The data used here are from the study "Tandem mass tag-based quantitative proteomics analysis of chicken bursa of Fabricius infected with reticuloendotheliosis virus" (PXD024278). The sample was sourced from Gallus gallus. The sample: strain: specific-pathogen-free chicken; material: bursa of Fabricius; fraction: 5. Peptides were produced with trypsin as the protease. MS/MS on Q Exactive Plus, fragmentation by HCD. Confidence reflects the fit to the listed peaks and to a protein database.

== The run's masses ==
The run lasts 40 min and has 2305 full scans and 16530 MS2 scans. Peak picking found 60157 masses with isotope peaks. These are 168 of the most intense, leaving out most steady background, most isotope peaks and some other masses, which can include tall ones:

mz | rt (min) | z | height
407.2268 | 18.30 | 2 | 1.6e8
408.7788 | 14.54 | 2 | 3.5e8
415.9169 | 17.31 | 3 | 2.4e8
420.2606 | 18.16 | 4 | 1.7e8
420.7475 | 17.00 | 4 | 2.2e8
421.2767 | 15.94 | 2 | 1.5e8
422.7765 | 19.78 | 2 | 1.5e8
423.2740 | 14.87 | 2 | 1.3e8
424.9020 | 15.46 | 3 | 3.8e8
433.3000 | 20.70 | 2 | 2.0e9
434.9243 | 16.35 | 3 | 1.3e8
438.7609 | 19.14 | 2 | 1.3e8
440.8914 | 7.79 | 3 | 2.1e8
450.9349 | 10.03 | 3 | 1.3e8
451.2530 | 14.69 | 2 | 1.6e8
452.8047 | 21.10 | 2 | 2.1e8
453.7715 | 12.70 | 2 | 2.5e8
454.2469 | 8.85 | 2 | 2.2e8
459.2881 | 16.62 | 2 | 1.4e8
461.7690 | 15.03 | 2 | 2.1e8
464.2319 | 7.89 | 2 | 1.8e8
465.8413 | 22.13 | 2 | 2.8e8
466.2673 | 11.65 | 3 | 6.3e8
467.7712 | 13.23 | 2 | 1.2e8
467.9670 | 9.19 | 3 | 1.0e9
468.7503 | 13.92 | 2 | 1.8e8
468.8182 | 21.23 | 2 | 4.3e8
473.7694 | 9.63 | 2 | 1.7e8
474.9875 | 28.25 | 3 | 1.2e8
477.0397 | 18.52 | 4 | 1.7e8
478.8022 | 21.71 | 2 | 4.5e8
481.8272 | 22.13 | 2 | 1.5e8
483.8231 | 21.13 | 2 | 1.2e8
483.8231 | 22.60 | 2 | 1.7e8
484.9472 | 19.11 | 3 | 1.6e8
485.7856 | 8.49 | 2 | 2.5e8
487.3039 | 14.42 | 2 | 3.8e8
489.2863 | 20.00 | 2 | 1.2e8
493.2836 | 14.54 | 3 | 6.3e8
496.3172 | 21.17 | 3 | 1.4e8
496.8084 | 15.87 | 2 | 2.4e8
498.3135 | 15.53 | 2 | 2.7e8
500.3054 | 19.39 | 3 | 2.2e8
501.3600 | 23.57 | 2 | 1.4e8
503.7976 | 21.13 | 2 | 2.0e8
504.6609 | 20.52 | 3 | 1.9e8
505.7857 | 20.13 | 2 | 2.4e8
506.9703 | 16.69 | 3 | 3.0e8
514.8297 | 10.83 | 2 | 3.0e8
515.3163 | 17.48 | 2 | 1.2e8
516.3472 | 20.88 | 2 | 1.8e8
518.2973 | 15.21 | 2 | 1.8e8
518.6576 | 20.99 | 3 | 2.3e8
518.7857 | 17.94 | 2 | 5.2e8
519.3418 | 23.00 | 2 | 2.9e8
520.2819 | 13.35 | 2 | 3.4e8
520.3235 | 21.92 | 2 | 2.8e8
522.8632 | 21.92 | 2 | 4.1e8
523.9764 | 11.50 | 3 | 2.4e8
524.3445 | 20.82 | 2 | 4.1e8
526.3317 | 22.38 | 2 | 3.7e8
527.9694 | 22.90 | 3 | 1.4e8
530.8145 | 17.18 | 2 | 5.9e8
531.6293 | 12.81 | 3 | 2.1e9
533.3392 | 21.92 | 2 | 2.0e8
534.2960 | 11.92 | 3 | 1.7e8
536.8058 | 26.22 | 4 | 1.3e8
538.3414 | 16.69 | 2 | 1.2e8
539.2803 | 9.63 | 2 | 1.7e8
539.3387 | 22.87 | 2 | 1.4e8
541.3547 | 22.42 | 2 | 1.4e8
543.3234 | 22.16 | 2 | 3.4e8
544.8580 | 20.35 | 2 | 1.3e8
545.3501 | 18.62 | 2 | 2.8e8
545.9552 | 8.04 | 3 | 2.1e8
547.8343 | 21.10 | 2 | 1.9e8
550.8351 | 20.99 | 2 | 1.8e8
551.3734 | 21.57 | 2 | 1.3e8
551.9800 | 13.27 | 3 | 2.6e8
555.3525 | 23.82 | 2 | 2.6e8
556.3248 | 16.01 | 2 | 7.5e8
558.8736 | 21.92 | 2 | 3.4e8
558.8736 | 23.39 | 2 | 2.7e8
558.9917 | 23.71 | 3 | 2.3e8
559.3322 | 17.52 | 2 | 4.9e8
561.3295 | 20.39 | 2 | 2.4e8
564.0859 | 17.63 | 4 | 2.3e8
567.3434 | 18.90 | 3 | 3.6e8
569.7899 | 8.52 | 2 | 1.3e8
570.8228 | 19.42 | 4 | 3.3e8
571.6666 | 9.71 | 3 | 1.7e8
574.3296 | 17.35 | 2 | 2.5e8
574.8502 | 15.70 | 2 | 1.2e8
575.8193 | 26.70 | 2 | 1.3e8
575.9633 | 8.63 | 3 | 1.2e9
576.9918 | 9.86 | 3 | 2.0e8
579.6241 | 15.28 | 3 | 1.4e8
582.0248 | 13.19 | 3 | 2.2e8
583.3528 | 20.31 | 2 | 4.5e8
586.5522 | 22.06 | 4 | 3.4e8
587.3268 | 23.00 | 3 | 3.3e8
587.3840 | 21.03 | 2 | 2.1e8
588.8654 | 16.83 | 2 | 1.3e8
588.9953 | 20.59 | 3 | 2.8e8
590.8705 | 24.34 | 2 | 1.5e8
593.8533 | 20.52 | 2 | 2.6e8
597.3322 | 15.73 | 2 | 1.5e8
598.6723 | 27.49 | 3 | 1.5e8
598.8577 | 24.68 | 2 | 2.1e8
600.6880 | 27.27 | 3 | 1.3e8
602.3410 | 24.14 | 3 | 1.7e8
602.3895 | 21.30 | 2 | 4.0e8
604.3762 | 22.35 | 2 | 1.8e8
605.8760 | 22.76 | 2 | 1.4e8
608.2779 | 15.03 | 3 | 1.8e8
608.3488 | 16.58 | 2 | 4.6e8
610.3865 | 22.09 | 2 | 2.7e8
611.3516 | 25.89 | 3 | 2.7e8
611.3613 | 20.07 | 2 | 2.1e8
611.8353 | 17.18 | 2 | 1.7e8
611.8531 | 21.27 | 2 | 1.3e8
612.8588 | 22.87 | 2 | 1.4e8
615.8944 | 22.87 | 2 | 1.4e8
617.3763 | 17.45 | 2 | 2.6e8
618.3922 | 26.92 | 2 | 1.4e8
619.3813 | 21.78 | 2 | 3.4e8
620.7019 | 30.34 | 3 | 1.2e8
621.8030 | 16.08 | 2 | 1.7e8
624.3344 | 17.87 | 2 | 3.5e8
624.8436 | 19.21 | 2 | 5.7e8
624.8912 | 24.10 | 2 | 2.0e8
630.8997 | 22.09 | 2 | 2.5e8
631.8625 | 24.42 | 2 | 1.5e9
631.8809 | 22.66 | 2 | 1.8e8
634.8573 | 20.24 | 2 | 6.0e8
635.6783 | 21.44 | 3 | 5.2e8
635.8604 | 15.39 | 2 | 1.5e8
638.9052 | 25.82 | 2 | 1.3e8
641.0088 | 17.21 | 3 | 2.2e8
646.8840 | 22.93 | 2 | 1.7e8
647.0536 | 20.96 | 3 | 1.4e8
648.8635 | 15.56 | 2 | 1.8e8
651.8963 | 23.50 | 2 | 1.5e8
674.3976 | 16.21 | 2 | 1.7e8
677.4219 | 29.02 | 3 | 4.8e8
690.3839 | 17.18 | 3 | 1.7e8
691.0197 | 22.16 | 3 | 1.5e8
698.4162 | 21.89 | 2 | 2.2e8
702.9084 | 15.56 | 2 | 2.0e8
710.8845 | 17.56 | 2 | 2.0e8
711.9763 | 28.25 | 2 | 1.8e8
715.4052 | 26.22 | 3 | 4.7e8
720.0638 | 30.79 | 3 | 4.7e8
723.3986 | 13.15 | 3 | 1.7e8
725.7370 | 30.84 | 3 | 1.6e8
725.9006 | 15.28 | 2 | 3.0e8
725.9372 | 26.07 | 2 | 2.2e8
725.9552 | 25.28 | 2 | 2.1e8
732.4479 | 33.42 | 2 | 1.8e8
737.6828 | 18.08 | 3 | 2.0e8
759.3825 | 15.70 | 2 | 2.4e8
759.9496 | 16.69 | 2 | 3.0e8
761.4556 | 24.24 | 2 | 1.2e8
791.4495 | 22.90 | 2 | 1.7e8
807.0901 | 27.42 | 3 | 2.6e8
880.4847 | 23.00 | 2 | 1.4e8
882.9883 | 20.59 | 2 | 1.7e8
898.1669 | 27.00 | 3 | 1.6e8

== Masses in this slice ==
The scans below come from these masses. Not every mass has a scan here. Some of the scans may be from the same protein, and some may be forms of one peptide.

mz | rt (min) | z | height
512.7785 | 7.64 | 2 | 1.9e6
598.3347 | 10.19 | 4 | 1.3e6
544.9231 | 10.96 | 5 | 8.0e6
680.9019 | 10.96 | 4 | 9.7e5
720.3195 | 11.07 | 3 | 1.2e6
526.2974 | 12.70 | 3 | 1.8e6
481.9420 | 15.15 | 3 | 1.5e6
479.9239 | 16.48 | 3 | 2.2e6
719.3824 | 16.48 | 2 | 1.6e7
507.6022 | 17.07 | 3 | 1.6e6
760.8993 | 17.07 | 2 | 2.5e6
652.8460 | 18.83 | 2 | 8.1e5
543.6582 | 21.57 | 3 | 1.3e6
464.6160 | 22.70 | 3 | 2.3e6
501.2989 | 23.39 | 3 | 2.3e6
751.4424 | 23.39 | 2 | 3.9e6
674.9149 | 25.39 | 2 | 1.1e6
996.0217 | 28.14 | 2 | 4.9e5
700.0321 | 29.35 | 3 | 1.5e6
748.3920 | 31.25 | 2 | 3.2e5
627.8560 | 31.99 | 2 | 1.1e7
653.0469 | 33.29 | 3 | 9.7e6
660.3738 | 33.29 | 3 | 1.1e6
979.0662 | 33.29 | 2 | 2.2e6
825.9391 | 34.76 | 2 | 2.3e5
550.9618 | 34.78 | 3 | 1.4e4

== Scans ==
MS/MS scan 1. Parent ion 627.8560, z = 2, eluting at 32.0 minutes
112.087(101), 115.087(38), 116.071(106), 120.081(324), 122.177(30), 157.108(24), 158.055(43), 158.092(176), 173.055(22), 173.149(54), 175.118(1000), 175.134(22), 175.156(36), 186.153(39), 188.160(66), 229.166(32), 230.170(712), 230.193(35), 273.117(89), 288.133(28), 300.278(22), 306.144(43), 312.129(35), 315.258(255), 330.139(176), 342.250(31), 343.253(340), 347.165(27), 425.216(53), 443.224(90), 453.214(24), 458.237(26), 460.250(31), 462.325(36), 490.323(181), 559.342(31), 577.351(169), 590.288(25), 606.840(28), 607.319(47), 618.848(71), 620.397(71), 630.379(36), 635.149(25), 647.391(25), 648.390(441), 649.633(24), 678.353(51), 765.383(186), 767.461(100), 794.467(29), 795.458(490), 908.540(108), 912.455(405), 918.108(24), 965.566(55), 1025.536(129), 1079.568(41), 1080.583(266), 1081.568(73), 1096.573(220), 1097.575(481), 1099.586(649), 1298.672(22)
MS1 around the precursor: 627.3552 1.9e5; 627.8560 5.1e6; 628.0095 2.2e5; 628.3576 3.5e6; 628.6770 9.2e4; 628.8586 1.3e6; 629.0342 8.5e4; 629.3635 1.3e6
Sequences that fit:
- [TMT6plex]-LFSAFLGDR [0.99]
From: glutathione transferase (LOC107050492, A0A8V1AI83)
Marked peaks: {"y1": 175.118, "y3": 347.165, "y4": 460.250, "y5": 607.319, "y6": 678.353, "y7": 765.383, "y8": 912.455, "b1": 343.253, "b2": 490.323, "b3": 577.351, "b4": 648.390, "b5": 795.458, "b6": 908.540, "b7": 965.566, "b8": 1080.583, "y1-18": 157.108, "y1-17": 158.092, "y2-17": 273.117, "y3-17": 330.139, "y4-17": 443.224, "y5-17": 590.288, "b3-18": 559.342, "b4-18": 630.379, "a1": 315.258, "a2": 462.325, "a4": 620.397, "a5": 767.461, "precursor-18(2+)": 618.848, "GD internal": 173.055, "FSA-18 internal": 288.133, "FSA internal": 306.144, "FSAF internal": 453.214, "immonium R-17": 112.087, "immonium F": 120.081, "whole tag": 230.170}

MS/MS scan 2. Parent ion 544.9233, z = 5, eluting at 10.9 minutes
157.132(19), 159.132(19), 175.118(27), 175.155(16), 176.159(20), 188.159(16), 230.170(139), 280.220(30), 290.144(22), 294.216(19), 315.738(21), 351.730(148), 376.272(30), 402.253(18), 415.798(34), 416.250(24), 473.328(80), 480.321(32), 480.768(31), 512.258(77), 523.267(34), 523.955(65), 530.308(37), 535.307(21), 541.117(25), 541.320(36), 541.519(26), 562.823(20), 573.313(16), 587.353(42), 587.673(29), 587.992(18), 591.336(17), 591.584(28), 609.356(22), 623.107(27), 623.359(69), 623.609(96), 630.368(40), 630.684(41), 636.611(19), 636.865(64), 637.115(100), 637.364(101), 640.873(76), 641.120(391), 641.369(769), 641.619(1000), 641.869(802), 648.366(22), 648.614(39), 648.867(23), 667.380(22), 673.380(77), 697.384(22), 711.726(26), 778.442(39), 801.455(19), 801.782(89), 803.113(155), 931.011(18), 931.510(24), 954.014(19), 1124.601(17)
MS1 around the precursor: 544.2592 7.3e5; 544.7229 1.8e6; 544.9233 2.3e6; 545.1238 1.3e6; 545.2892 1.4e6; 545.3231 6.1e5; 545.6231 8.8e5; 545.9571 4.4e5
Sequences that fit:
- [TMT6plex]-K[TMT6plex]DEEGQK[TMT6plex]EEEK[TMT6plex]PK[TMT6plex] picked at isotope +1 [0.90]
From: Lens epithelium-derived growth factor (PSIP1, Q5XXA9)
Marked peaks: {"y1": 376.272, "y2": 473.328, "y3(2+)": 415.798, "y4(2+)": 480.321, "y6(2+)": 609.356, "y9(3+)": 587.353, "y10(3+)": 630.368, "y11(3+)": 673.380, "y12(3+)": 711.726, "b1(2+)": 294.216, "b2(2+)": 351.730, "b3(2+)": 416.250, "b4(2+)": 480.768, "b6(2+)": 573.313, "b10(3+)": 630.684, "precursor-18(5+)": 541.117, "precursor-17(5+)": 541.320, "whole tag": 230.170, "precursor-17(5+) isotope": 541.519}

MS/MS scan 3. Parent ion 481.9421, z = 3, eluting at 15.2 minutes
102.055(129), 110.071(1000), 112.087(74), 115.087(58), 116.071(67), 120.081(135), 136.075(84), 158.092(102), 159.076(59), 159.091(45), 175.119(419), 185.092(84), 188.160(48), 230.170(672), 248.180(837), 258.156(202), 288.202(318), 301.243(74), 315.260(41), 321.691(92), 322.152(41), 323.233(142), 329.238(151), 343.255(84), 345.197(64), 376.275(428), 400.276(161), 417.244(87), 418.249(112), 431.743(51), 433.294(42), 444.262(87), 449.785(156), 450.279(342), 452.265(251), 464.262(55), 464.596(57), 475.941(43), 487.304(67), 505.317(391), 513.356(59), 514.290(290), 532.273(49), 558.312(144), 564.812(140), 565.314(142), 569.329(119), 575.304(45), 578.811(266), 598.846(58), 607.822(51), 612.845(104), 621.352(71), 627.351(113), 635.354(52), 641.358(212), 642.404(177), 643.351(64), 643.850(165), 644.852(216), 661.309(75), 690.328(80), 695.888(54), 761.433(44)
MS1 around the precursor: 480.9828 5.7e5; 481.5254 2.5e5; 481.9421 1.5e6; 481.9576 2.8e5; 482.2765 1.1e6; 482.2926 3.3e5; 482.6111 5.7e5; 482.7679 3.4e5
Sequences that fit:
- [TMT6plex]-VALGGREDELR [0.99]
From: Coiled-coil domain-containing protein 22 (CCDC22, A0A8K1A4M6)
Marked peaks: {"y1": 175.119, "y2": 288.202, "y3": 417.244, "y4": 532.273, "y5": 661.309, "b1": 329.238, "b2": 400.276, "b3": 513.356, "b8(2+)": 514.290, "b9(2+)": 578.811, "b10(2+)": 635.354, "y1-17": 158.092, "y5-18(2+)": 322.152, "a1": 301.243, "precursor-18(3+)": 475.941, "immonium E": 102.055, "immonium R-17": 112.087, "whole tag": 230.170}

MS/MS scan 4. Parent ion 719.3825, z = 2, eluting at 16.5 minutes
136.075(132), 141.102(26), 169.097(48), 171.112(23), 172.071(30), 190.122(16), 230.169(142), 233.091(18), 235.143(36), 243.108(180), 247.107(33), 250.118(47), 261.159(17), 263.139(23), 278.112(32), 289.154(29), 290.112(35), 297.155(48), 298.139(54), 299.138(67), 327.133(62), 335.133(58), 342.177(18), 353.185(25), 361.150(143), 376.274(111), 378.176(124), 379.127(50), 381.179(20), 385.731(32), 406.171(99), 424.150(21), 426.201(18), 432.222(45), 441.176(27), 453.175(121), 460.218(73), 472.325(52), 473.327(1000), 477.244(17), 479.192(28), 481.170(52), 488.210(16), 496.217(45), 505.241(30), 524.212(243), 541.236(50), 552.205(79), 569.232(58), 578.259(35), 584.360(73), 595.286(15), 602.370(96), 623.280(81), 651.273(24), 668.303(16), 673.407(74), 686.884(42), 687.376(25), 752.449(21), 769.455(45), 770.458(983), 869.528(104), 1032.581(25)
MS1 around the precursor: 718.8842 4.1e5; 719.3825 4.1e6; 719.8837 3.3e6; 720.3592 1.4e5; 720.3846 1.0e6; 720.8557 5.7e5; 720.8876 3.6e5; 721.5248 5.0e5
Sequences that fit:
- AGNYYVPAEPK[TMT6plex] [0.99]
From: Large ribosomal subunit protein uL30 (RPL7, Q5ZJ56)
Marked peaks: {"y1": 376.274, "y2": 473.327, "y3": 602.370, "y4": 673.407, "y5": 770.458, "y5(2+)": 385.731, "y6": 869.528, "y7": 1032.581, "b3": 243.108, "b4": 406.171, "b5": 569.232, "b6": 668.303, "y3-18": 584.360, "y5-18": 752.449, "b5-17": 552.205, "b6-17": 651.273, "a4": 378.176, "a5": 541.236, "PA-28 internal": 141.102, "PA internal": 169.097, "GN internal": 172.071, "YV-28 internal": 235.143, "NY-28 internal": 250.118, "YV internal": 263.139, "NY internal": 278.112, "PAE internal": 298.139, "YY-28 internal": 299.138, "YY internal": 327.133, "GNY internal": 335.133, "YYV internal": 426.201, "NYY internal": 441.176, "immonium Y": 136.075, "whole tag": 230.169}

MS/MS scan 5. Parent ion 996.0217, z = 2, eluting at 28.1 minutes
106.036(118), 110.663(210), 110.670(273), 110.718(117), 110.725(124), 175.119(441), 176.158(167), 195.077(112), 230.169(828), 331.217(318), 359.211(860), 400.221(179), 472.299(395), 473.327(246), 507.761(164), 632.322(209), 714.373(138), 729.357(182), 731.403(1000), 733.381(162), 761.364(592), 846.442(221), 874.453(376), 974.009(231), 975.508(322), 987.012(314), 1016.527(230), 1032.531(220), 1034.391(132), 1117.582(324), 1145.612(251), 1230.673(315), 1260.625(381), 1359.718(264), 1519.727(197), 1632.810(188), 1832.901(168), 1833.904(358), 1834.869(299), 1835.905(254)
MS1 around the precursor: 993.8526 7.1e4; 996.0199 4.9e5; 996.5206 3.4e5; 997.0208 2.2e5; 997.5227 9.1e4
Sequences that fit:
- [TMT6plex]-EIC[Carbamidomethyl]ELTGIDQSVLER [0.99]
From: Unconventional myosin-Ib (MYO1B, A0A8V0YUG2)
Marked peaks: {"y1": 175.119, "y6": 731.403, "y7": 846.442, "y9": 1016.527, "y10": 1117.582, "y11": 1230.673, "y12": 1359.718, "y13": 1519.727, "y14": 1632.810, "b1": 359.211, "b2": 472.299, "b3": 632.322, "b4": 761.364, "b5": 874.453, "b6": 975.508, "b7": 1032.531, "b8": 1145.612, "b9": 1260.625, "y3-17": 400.221, "y6-17": 714.373, "a1": 331.217, "precursor-18(2+)": 987.012, "whole tag": 230.169}

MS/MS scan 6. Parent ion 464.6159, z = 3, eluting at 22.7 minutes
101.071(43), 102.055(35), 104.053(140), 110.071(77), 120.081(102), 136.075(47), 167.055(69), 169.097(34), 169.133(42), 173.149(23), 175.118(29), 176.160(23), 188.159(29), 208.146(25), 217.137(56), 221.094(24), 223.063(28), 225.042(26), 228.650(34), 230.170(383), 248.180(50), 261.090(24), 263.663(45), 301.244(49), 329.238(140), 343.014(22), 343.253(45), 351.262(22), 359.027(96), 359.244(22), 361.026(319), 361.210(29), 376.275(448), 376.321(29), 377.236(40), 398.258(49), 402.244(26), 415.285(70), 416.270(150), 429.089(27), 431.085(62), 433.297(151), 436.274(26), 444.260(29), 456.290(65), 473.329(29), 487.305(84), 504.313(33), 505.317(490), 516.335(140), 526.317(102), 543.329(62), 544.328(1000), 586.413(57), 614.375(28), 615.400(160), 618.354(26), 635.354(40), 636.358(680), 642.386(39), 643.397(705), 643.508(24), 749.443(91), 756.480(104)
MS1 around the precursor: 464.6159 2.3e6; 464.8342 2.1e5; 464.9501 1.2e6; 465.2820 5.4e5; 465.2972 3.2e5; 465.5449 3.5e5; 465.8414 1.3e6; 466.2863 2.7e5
Sequences that fit:
- [TMT6plex]-VSQVIMEK[TMT6plex] [0.99]
From: Lens epithelium-derived growth factor (PSIP1, Q5XXA9)
Marked peaks: {"y1": 376.275, "y2": 505.317, "y3": 636.358, "y4": 749.443, "b1": 329.238, "b2": 416.270, "b3": 544.328, "b4": 643.397, "b5": 756.480, "y2-18": 487.305, "b2-18": 398.258, "b3-18": 526.317, "a1": 301.244, "a3": 516.335, "a4": 615.400, "ME internal": 261.090, "immonium Q": 101.071, "immonium E": 102.055, "immonium M": 104.053, "whole tag": 230.170}

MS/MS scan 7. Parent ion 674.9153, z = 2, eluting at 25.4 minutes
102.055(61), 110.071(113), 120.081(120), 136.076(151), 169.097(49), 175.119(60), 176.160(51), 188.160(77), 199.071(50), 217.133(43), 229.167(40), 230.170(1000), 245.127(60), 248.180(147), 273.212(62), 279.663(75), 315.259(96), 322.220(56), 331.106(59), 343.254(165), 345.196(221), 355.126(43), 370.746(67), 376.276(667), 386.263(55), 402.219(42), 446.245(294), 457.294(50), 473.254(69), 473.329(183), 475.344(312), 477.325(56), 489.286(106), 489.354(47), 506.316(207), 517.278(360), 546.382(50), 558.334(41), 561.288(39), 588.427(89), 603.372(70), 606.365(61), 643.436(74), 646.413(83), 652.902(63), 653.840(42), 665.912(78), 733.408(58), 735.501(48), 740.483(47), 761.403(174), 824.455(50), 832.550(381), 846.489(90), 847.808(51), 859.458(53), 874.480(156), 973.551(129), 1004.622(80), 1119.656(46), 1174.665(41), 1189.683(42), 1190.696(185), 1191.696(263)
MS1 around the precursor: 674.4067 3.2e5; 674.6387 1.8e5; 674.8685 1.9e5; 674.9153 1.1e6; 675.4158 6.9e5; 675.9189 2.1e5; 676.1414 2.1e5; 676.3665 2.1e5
Sequences that fit:
- [TMT6plex]-DTAPFIVK[TMT6plex] [0.99]
From: Vacuolar protein sorting 13 homolog C (VPS13C, A0A8V1A109)
Marked peaks: {"y1": 376.276, "y2": 475.344, "y3": 588.427, "y4": 735.501, "y5": 832.550, "y7": 1004.622, "b1": 345.196, "b2": 446.245, "b3": 517.278, "b5": 761.403, "b6": 874.480, "b7": 973.551, "a3": 489.286, "a5": 733.408, "a6": 846.489, "precursor-18(2+)": 665.912, "AP internal": 169.097, "PF-28 internal": 217.133, "PF internal": 245.127, "immonium F": 120.081, "whole tag": 230.170}

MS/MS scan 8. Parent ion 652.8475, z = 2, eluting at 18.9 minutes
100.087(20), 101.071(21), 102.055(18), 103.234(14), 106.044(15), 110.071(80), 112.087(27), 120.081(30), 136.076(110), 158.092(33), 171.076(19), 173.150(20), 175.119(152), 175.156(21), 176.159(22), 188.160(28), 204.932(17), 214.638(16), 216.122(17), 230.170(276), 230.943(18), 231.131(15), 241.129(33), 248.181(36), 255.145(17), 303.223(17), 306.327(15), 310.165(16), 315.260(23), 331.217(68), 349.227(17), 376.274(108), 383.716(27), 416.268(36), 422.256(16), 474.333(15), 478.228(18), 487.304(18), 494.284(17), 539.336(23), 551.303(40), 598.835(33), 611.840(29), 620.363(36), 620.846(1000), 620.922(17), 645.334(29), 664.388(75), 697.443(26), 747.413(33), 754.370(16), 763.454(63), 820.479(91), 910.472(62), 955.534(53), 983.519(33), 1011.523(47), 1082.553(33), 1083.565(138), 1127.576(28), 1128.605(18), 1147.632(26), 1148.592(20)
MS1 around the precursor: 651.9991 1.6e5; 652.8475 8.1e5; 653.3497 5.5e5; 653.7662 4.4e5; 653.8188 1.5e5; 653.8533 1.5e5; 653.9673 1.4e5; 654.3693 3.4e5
Sequences that fit:
- [TMT6plex]-TYGLVGYM[Oxidation]R [0.99]
From: NEDD8-activating enzyme E1 regulatory subunit (NAE1, Q5ZIE6)
Marked peaks: {"y1": 175.119, "b1": 331.217, "b2": 494.284, "b3": 551.303, "b4": 664.388, "b5": 763.454, "b6": 820.479, "y1-17": 158.092, "y7-64": 747.413, "a1": 303.223, "precursor-64(2+)": 620.846, "immonium R-17": 112.087, "immonium Y": 136.076, "whole tag": 230.170}

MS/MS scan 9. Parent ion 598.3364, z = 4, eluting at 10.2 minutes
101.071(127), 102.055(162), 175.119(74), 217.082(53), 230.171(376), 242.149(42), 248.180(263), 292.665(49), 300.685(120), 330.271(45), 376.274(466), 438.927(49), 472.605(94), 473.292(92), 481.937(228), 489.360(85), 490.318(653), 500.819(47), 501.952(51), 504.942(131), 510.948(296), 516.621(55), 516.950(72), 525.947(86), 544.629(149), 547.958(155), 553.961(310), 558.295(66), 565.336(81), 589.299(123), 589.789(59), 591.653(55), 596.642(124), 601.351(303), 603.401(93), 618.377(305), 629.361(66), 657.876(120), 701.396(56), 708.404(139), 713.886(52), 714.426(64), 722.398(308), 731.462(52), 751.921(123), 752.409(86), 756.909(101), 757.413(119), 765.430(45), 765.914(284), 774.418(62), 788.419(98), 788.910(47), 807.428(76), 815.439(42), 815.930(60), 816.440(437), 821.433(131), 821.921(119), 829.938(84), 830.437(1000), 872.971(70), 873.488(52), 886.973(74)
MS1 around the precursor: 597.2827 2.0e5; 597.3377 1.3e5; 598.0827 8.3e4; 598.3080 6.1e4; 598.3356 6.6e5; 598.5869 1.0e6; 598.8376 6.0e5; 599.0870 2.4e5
Sequences that fit:
- [TMT6plex]-RK[TMT6plex]QEEQGESELQNK[TMT6plex] [0.99]
From: Lens epithelium-derived growth factor (PSIP1, Q5XXA9)
Marked peaks: {"y1": 376.274, "y2": 490.318, "y3": 618.377, "y4": 731.462, "b4(2+)": 500.819, "b5(2+)": 565.336, "b6(2+)": 629.361, "b7(2+)": 657.876, "b7(3+)": 438.927, "b8(2+)": 722.398, "b8(3+)": 481.937, "b9(2+)": 765.914, "b9(3+)": 510.948, "b10(2+)": 830.437, "b10(3+)": 553.961, "b11(2+)": 886.973, "b11(3+)": 591.653, "y2-17": 473.292, "y3-17": 601.351, "y4-17": 714.426, "y8-18(2+)": 558.295, "b8-17(2+)": 713.886, "b9-18(2+)": 756.909, "b9-17(2+)": 757.413, "b10-18(2+)": 821.433, "b10-17(2+)": 821.921, "ES internal": 217.082, "LQ internal": 242.149, "immonium Q": 101.071, "immonium E": 102.055, "whole tag": 230.171}

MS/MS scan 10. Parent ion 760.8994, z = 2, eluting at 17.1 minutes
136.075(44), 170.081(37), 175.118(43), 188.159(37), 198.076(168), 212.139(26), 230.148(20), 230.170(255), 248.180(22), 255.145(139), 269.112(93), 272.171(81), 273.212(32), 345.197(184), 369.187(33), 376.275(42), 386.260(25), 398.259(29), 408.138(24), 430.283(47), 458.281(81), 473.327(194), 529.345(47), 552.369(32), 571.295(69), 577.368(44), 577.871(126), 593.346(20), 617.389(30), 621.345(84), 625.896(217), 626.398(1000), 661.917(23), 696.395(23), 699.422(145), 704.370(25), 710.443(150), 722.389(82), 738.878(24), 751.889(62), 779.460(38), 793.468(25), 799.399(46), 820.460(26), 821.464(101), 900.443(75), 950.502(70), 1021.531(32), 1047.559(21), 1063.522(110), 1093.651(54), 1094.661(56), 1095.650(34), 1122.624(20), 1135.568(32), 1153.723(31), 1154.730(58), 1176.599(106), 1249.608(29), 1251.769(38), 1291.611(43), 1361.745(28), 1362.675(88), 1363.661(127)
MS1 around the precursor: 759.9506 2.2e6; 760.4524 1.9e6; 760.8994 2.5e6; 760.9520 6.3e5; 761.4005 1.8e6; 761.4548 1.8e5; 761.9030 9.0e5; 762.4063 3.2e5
Sequences that fit:
- [TMT6plex]-DLYTVEANNPR [0.99]
From: Calcium voltage-gated channel auxiliary subunit alpha2delta 1 (CACNA2D1, A0A3Q2TVT0)
Marked peaks: {"y1": 175.118, "y2": 272.171, "y5": 571.295, "y7": 799.399, "y8": 900.443, "y9": 1063.522, "y10": 1176.599, "b1": 345.197, "b2": 458.281, "b3": 621.345, "b4": 722.389, "b5": 821.464, "b6": 950.502, "b7": 1021.531, "b8": 1135.568, "b9": 1249.608, "y2-17": 255.145, "y3-17": 369.187, "b4-18": 704.370, "a2": 430.283, "a3": 593.346, "a5": 793.468, "precursor-18(2+)": 751.889, "immonium Y": 136.075, "whole tag": 230.170}

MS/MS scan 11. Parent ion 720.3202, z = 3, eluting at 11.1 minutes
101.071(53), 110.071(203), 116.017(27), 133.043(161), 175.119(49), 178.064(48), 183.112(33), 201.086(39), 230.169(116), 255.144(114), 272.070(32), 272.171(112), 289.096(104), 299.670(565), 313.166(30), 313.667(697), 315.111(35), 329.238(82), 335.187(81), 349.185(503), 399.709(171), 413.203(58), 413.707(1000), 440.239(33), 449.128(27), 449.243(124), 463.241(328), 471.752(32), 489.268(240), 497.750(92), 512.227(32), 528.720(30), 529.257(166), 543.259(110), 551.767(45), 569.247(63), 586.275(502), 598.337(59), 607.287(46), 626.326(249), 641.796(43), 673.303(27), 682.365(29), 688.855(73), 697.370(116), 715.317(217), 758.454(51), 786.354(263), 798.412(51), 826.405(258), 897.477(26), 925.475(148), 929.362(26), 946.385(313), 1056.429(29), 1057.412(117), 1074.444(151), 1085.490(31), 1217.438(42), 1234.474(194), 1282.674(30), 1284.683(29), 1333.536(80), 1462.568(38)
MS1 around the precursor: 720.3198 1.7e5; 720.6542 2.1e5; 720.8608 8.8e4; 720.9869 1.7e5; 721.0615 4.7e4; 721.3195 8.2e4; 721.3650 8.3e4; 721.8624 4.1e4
Sequences that fit:
- [TMT6plex]-VC[Carbamidomethyl]HAEVC[Carbamidomethyl]QC[Carbamidomethyl]AEGPC[Carbamidomethyl]PR [0.99]
From: Complement C4A (Chido/Rodgers blood group) (C4A, A0A8V0XH43)
Marked peaks: {"y1": 175.119, "y2": 272.171, "y4": 529.257, "y5": 586.275, "y6": 715.317, "y7": 786.354, "y8": 946.385, "y9": 1074.444, "y10": 1234.474, "y11": 1333.536, "b1": 329.238, "b2": 489.268, "b3": 626.326, "b3(2+)": 313.667, "b4": 697.370, "b4(2+)": 349.185, "b5": 826.405, "b5(2+)": 413.707, "b6": 925.475, "b6(2+)": 463.241, "b7(2+)": 543.259, "b8(2+)": 607.287, "y2-17": 255.144, "y4-17": 512.227, "y5-17": 569.247, "y8-17": 929.362, "y9-18": 1056.429, "y9-17": 1057.412, "y9-18(2+)": 528.720, "y10-17": 1217.438, "a3": 598.337, "a5": 798.412, "a6": 897.477, "AE internal": 201.086, "C[Carbamidomethyl]Q internal": 289.096, "GPC[Carbamidomethyl] internal": 315.111, "C[Carbamidomethyl]QC[Carbamidomethyl] internal": 449.128, "immonium Q": 101.071, "immonium H": 110.071, "immonium C(cam)": 133.043, "whole tag": 230.169}

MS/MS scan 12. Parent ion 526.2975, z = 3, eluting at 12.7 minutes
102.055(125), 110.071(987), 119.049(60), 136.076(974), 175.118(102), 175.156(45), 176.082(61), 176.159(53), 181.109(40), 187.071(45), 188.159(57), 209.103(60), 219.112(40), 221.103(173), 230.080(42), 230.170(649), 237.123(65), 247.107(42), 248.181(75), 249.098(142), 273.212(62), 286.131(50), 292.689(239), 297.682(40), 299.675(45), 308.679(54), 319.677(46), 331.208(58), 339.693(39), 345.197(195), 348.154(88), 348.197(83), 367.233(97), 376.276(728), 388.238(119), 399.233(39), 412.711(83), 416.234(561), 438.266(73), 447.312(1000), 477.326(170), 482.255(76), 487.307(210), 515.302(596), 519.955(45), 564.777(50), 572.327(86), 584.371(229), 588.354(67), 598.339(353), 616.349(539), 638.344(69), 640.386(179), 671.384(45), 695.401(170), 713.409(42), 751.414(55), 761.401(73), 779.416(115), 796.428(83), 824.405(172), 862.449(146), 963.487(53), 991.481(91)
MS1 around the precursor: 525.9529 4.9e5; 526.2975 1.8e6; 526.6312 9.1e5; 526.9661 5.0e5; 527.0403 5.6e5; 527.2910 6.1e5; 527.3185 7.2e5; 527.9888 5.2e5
Sequences that fit:
- [TMT6plex]-HAAEGEIYTK[TMT6plex] [0.99]
From: Exocyst complex component (EXOC6, A0A8V0Z432)
Marked peaks: {"y1": 376.276, "y2": 477.326, "y3": 640.386, "b1": 367.233, "b2": 438.266, "b4": 638.344, "b4(2+)": 319.677, "b6": 824.405, "b6(2+)": 412.711, "immonium E": 102.055, "immonium H": 110.071, "immonium Y": 136.076, "whole tag": 230.170}

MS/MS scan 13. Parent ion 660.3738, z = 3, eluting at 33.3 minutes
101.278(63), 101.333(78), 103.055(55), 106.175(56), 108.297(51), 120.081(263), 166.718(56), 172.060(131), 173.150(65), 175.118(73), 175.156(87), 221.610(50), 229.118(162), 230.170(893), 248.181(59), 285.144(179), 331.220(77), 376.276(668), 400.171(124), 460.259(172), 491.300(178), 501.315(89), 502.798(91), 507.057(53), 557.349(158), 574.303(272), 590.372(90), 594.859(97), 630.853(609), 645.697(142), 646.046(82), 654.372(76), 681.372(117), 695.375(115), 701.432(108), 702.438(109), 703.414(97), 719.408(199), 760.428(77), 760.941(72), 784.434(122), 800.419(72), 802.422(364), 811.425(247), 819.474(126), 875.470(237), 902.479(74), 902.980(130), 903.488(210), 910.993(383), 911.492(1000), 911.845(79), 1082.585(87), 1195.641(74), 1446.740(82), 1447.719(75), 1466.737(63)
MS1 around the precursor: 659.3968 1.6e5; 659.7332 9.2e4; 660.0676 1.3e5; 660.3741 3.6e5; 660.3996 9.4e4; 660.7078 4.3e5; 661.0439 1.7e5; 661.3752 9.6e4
Sequences that fit:
- [TMT6plex]-TENPLILIDEVDK[TMT6plex] plus a sodium ion in place of a proton (+21.982 Da), site not determined [0.90]
From: Lon protease homolog, mitochondrial (LONP1, A0A1D5NYJ2)
Marked peaks: {"y1": 376.276, "y2": 491.300, "y3": 590.372, "y4": 719.408, "y7": 1082.585, "y10(2+)": 703.414, "y11(2+)": 760.428, "b1": 331.220, "b2": 460.259, "b3": 574.303, "b5": 784.434, "precursor-18(3+)": 654.372, "whole tag": 230.170}

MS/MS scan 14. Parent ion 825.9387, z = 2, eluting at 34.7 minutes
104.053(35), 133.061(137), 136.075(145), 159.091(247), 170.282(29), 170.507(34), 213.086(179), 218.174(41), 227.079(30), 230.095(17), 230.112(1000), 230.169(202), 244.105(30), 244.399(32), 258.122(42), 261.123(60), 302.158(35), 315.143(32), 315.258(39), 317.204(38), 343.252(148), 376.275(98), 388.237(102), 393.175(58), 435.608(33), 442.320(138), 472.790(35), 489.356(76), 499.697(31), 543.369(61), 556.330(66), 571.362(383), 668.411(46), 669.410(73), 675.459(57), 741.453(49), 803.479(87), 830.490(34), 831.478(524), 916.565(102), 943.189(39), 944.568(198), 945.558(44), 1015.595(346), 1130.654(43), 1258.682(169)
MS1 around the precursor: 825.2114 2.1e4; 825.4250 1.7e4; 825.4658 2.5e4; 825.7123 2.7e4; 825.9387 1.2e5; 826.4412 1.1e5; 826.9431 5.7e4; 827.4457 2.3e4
Sequences that fit:
- [TMT6plex]-IVEPYIAWGYPN [0.99]
From: Large ribosomal subunit protein uL30 (RPL7, Q5ZJ56)
Marked peaks: {"y1": 133.061, "y2": 230.112, "y3": 393.175, "b1": 343.252, "b2": 442.320, "b3": 571.362, "b4": 668.411, "b5": 831.478, "b6": 944.568, "b7": 1015.595, "y2-17": 213.086, "a1": 315.258, "a3": 543.369, "a5": 803.479, "a6": 916.565, "WG internal": 244.105, "AW internal": 258.122, "PY internal": 261.123, "AWG internal": 315.143, "immonium Y": 136.075, "immonium W": 159.091, "whole tag": 230.169}

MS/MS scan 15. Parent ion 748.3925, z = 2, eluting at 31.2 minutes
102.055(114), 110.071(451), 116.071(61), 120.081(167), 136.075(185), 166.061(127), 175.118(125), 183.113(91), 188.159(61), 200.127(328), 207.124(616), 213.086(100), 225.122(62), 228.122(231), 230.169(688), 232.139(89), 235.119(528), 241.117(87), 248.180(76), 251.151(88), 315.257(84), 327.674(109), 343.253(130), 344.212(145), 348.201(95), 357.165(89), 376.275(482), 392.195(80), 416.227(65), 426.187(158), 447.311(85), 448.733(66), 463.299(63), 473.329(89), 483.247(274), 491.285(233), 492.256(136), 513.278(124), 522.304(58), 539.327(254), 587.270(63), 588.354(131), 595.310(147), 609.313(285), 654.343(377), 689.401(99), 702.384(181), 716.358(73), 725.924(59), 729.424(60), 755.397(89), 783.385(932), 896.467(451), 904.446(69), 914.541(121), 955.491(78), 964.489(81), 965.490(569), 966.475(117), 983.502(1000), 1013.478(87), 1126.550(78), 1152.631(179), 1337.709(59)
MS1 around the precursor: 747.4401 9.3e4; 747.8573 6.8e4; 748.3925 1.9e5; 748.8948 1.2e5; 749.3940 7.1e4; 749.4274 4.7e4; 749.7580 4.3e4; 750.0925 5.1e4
Sequences that fit:
- [TMT6plex]-NFYELSPHIF [0.99]
From: Unconventional myosin-Ib (MYO1B, A0A8V0YUG2)
Marked peaks: {"y3": 416.227, "y4": 513.278, "b1": 344.212, "b2": 491.285, "b3": 654.343, "b4": 783.385, "b5": 896.467, "b6": 983.502, "b8(2+)": 609.313, "b6-18": 965.490, "b6-17": 966.475, "PH-28 internal": 207.124, "PH internal": 235.119, "HI internal": 251.151, "PHI internal": 348.201, "immonium E": 102.055, "immonium H": 110.071, "immonium F": 120.081, "immonium Y": 136.075, "whole tag": 230.169}

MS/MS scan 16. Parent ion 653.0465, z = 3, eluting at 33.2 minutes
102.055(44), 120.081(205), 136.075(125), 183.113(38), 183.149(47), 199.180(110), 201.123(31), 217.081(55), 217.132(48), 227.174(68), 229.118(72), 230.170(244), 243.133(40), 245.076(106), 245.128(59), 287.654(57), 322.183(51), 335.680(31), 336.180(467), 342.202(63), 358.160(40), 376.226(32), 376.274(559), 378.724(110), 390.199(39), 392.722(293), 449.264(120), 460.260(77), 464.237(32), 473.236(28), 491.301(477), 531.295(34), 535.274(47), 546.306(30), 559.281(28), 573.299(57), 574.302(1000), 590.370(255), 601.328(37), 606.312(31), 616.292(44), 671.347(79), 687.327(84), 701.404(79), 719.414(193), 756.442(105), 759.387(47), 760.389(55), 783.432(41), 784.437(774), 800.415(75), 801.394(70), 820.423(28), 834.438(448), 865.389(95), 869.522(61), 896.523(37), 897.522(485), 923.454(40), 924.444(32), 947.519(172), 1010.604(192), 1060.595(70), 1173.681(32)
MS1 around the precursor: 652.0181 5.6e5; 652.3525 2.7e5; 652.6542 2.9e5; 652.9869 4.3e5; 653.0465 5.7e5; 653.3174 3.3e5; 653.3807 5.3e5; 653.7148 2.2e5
Compared with scan 13, this peptide measures about 21.98 Da lighter. The peaks in common include scan 13's b2, b3, b5, y1, y2, y3 and y4.
Sequences that fit:
- [TMT6plex]-TENPLILIDEVDK[TMT6plex] [0.99]
From: Lon protease homolog, mitochondrial (LONP1, A0A1D5NYJ2)
Marked peaks: {"y1": 376.274, "y2": 491.301, "y3": 590.370, "y4": 719.414, "y5": 834.438, "y6": 947.519, "y8": 1173.681, "b2": 460.260, "b3": 574.302, "b4": 671.347, "b5": 784.437, "b6": 897.522, "b7": 1010.604, "y4-18": 701.404, "a3": 546.306, "a5": 756.442, "a6": 869.522, "LI-28 internal": 199.180, "ID-28 internal": 201.123, "DE-28 internal": 217.081, "LI internal": 227.174, "ID internal": 229.118, "DE internal": 245.076, "LID internal": 342.202, "IDE internal": 358.160, "immonium E": 102.055, "whole tag": 230.170}

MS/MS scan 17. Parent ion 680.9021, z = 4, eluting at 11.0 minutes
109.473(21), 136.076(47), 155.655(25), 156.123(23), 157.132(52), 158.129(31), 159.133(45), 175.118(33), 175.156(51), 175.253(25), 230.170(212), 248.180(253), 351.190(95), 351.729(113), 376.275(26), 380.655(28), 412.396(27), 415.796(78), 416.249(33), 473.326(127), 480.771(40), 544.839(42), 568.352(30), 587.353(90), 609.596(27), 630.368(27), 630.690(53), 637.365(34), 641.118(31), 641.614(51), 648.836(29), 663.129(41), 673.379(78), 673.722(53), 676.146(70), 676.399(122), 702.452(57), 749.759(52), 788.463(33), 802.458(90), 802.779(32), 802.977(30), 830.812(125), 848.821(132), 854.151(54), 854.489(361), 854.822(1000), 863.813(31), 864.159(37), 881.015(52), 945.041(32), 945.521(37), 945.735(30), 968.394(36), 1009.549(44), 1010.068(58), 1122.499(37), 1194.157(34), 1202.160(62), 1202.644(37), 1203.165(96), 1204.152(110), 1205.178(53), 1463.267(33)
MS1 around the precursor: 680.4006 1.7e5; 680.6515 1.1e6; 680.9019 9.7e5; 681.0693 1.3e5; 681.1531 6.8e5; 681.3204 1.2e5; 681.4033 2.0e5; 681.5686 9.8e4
Sequences that fit:
- [TMT6plex]-K[TMT6plex]DEEGQK[TMT6plex]EEEK[TMT6plex]PK[TMT6plex] picked at isotope +1 [0.99]
From: Lens epithelium-derived growth factor (PSIP1, Q5XXA9)
Marked peaks: {"y1": 376.275, "y2": 473.326, "y3(2+)": 415.796, "y5(2+)": 544.839, "y8(3+)": 568.352, "y9(3+)": 587.353, "y10(2+)": 945.041, "y10(3+)": 630.368, "y11(3+)": 673.379, "b2": 702.452, "b2(2+)": 351.729, "b3(2+)": 416.249, "b4(2+)": 480.771, "b11(3+)": 749.759, "precursor-18(4+)": 676.146, "precursor-17(4+)": 676.399, "whole tag": 230.170}

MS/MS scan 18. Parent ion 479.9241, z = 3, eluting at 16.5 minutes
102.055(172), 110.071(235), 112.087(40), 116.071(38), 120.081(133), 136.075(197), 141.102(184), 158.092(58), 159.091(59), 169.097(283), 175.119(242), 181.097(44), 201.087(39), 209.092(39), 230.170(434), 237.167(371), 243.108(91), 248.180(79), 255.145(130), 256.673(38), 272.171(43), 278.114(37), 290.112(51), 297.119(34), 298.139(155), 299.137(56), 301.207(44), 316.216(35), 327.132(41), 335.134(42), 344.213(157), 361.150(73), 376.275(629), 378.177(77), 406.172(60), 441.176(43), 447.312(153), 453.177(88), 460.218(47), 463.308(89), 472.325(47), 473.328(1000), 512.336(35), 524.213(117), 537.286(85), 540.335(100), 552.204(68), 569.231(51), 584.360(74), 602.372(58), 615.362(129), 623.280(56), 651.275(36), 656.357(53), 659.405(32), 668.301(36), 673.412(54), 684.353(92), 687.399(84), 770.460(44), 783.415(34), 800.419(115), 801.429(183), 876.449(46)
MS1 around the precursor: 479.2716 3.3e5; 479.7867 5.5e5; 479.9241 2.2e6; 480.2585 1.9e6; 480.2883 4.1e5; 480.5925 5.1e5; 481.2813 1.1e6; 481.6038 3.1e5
Same neutral mass as scan 4, in a different charge state and at about the same time. Recurring here: that scan's b4, b5, b6, y1, y2, y3, y4 and y5.
Sequences that fit:
- AGNYYVPAEPK[TMT6plex] [0.99]
From: Large ribosomal subunit protein uL30 (RPL7, Q5ZJ56)
Marked peaks: {"y1": 376.275, "y2": 473.328, "y2(2+)": 237.167, "y3": 602.372, "y4": 673.412, "y5": 770.460, "b3": 243.108, "b4": 406.172, "b5": 569.231, "b6": 668.301, "y3-18": 584.360, "b5-17": 552.204, "b6-17": 651.275, "a4": 378.177, "PAE internal": 298.139, "GNY internal": 335.134, "NYY internal": 441.176, "immonium E": 102.055, "immonium Y": 136.075, "whole tag": 230.170}

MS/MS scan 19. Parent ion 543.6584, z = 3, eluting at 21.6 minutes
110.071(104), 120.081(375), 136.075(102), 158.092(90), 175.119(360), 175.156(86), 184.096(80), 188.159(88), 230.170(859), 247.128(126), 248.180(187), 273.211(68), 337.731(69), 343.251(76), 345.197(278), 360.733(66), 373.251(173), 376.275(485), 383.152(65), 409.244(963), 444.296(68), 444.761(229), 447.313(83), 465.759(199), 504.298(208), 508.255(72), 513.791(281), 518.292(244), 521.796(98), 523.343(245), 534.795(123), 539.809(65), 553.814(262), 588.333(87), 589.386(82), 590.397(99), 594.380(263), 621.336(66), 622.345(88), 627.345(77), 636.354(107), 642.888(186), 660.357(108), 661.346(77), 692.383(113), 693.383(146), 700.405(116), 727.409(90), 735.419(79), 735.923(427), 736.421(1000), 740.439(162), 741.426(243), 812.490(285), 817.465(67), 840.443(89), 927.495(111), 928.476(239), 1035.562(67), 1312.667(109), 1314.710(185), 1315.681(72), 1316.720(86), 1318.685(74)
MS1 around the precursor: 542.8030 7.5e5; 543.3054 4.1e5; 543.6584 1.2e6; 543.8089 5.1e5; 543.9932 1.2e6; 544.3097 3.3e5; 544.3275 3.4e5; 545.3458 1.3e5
Sequences that fit:
- [TMT6plex]-DK[TMT6plex]DAFAFK[TMT6plex] [0.99]
From: Vacuolar protein sorting 13 homolog C (VPS13C, A0A8V1A109)
Marked peaks: {"y1": 376.275, "y2": 523.343, "y3": 594.380, "y5": 812.490, "y7(2+)": 642.888, "b1": 345.197, "b3(2+)": 409.244, "b4(2+)": 444.761, "b5(2+)": 518.292, "b6(2+)": 553.814, "b7(2+)": 627.345, "immonium F": 120.081, "whole tag": 230.170}

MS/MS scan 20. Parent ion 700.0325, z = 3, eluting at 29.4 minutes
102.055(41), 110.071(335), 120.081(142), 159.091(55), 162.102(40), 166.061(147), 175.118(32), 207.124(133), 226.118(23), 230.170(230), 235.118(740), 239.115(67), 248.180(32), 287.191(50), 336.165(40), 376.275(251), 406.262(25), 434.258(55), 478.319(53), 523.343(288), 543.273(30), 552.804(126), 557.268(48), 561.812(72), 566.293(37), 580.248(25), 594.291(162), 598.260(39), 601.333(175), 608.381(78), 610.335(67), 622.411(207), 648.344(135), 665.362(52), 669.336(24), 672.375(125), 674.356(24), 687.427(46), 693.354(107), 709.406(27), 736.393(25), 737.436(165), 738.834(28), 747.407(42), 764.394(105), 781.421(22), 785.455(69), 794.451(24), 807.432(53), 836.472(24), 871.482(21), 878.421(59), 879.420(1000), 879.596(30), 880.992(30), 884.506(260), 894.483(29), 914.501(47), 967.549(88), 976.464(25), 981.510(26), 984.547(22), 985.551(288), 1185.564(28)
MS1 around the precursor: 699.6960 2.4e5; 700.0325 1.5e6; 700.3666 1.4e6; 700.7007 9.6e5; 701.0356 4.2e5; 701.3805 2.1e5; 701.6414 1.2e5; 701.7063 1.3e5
Sequences that fit:
- [TMT6plex]-GFC[Carbamidomethyl]VADPHTFDVFK[TMT6plex] [0.99]
From: Complement C4A (Chido/Rodgers blood group) (C4A, A0A8V0XH43)
Marked peaks: {"y1": 376.275, "y2": 523.343, "y3": 622.411, "y4": 737.436, "y5": 884.506, "y6": 985.551, "y7(2+)": 561.812, "y8(2+)": 610.335, "b1": 287.191, "b2": 434.258, "b3": 594.291, "b4": 693.354, "b5": 764.394, "b6": 879.420, "b7": 976.464, "b8(2+)": 557.268, "b11(2+)": 738.834, "y6-18": 967.549, "y7-18(2+)": 552.804, "y8-18(2+)": 601.333, "a2": 406.262, "a3": 566.293, "a4": 665.362, "PH-28 internal": 207.124, "PH internal": 235.118, "HT internal": 239.115, "PHT internal": 336.165, "PHTFD internal": 598.260, "immonium H": 110.071, "immonium F": 120.081, "whole tag": 230.170}

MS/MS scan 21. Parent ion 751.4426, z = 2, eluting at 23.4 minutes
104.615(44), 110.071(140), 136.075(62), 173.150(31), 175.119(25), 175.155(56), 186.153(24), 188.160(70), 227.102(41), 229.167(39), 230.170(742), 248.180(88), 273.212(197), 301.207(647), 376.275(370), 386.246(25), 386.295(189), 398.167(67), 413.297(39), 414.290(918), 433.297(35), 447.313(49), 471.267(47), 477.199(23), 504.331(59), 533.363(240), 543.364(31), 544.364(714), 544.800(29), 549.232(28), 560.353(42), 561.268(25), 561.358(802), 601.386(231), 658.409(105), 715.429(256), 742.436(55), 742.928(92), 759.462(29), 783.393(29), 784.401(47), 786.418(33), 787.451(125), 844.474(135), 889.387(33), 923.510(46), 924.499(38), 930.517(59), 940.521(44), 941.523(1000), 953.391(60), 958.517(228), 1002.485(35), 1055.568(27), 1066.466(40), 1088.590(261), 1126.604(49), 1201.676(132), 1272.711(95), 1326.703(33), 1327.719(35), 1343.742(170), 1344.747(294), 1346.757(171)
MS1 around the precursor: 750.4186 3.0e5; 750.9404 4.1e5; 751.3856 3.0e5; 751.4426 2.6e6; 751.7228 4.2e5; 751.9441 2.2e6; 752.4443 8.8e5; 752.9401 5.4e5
Sequences that fit:
- [TMT6plex]-ALFPEGNPAK[TMT6plex] [0.99]
From: Unconventional myosin-Ib (MYO1B, A0A8V0YUG2)
Marked peaks: {"y1": 376.275, "y2": 447.313, "y3": 544.364, "y5": 715.429, "y7": 941.523, "y7(2+)": 471.267, "y8": 1088.590, "y8(2+)": 544.800, "y9": 1201.676, "b1": 301.207, "b2": 414.290, "b3": 561.358, "b4": 658.409, "b5": 787.451, "b6": 844.474, "b7": 958.517, "b8": 1055.568, "b9": 1126.604, "y7-18": 923.510, "y7-17": 924.499, "a1": 273.212, "a2": 386.295, "a3": 533.363, "a5": 759.462, "a7": 930.517, "precursor-18(2+)": 742.436, "precursor-17(2+)": 742.928, "PE internal": 227.102, "PEGN internal": 398.167, "whole tag": 230.170}

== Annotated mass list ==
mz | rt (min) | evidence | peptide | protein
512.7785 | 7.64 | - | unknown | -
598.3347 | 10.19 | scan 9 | [TMT6plex]-RK[TMT6plex]QEEQGESELQNK[TMT6plex] | PSIP1
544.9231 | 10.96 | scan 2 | [TMT6plex]-K[TMT6plex]DEEGQK[TMT6plex]EEEK[TMT6plex]PK[TMT6plex] picked at isotope +1 | PSIP1
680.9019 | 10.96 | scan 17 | [TMT6plex]-K[TMT6plex]DEEGQK[TMT6plex]EEEK[TMT6plex]PK[TMT6plex] picked at isotope +1 | PSIP1
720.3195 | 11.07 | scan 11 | [TMT6plex]-VC[Carbamidomethyl]HAEVC[Carbamidomethyl]QC[Carbamidomethyl]AEGPC[Carbamidomethyl]PR | C4A
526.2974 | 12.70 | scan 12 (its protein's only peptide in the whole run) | [TMT6plex]-HAAEGEIYTK[TMT6plex] | EXOC6 (rests on one peptide)
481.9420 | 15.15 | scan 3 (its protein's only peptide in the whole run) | [TMT6plex]-VALGGREDELR | CCDC22 (rests on one peptide)
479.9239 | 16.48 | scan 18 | AGNYYVPAEPK[TMT6plex] | RPL7
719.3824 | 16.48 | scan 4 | AGNYYVPAEPK[TMT6plex] | RPL7
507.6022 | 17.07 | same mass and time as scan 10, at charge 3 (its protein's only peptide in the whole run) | [TMT6plex]-DLYTVEANNPR | CACNA2D1 (rests on one peptide)
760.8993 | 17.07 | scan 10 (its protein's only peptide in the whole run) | [TMT6plex]-DLYTVEANNPR | CACNA2D1 (rests on one peptide)
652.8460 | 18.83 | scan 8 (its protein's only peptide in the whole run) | [TMT6plex]-TYGLVGYM[Oxidation]R | NAE1 (rests on one peptide)
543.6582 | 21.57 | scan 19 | [TMT6plex]-DK[TMT6plex]DAFAFK[TMT6plex] | VPS13C
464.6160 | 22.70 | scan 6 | [TMT6plex]-VSQVIMEK[TMT6plex] | PSIP1
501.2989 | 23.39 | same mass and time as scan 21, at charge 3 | [TMT6plex]-ALFPEGNPAK[TMT6plex] | MYO1B
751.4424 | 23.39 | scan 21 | [TMT6plex]-ALFPEGNPAK[TMT6plex] | MYO1B
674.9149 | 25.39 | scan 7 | [TMT6plex]-DTAPFIVK[TMT6plex] | VPS13C
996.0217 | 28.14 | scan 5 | [TMT6plex]-EIC[Carbamidomethyl]ELTGIDQSVLER | MYO1B
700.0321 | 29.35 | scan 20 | [TMT6plex]-GFC[Carbamidomethyl]VADPHTFDVFK[TMT6plex] | C4A
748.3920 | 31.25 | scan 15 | [TMT6plex]-NFYELSPHIF | MYO1B
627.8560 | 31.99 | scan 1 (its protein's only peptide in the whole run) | [TMT6plex]-LFSAFLGDR | glutathione transferase (A0A8V1AI83) (rests on one peptide)
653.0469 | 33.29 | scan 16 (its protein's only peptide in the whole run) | [TMT6plex]-TENPLILIDEVDK[TMT6plex] | LONP1 (rests on one peptide)
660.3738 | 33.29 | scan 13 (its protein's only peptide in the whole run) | [TMT6plex]-TENPLILIDEVDK[TMT6plex], carrying a sodium ion in place of a proton (+21.982 Da) at an undetermined site | LONP1 (rests on one peptide)
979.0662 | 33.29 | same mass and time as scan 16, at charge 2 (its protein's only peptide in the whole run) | [TMT6plex]-TENPLILIDEVDK[TMT6plex] | LONP1 (rests on one peptide)
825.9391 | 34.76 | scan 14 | [TMT6plex]-IVEPYIAWGYPN | RPL7
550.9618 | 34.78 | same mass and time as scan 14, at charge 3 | [TMT6plex]-IVEPYIAWGYPN | RPL7

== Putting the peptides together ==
- Scans 2, 6, 9 and 17: 3 peptides of Lens epithelium-derived growth factor (PSIP1, Q5XXA9). These scans cover residues 280-292, 363-376 and 455-462 of its 579 residues.
- Scans 4, 14 and 18: 2 peptides of Large ribosomal subunit protein uL30 (RPL7, Q5ZJ56). These scans cover residues 76-86 and 133-144 of its 246 residues.
- Scans 5, 15 and 21: 3 peptides of Unconventional myosin-Ib (MYO1B, A0A8V0YUG2). These scans cover residues 76-85, 308-322 and 552-561 of its 1136 residues.
- Scans 7 and 19: 2 peptides of Vacuolar protein sorting 13 homolog C (VPS13C, A0A8V1A109). These scans cover residues 1077-1084 and 2416-2423 of its 3752 residues.
- Scans 11 and 20: 2 peptides of Complement C4A (Chido/Rodgers blood group) (C4A, A0A8V0XH43). These scans cover residues 805-818 and 1528-1543 of its 1687 residues.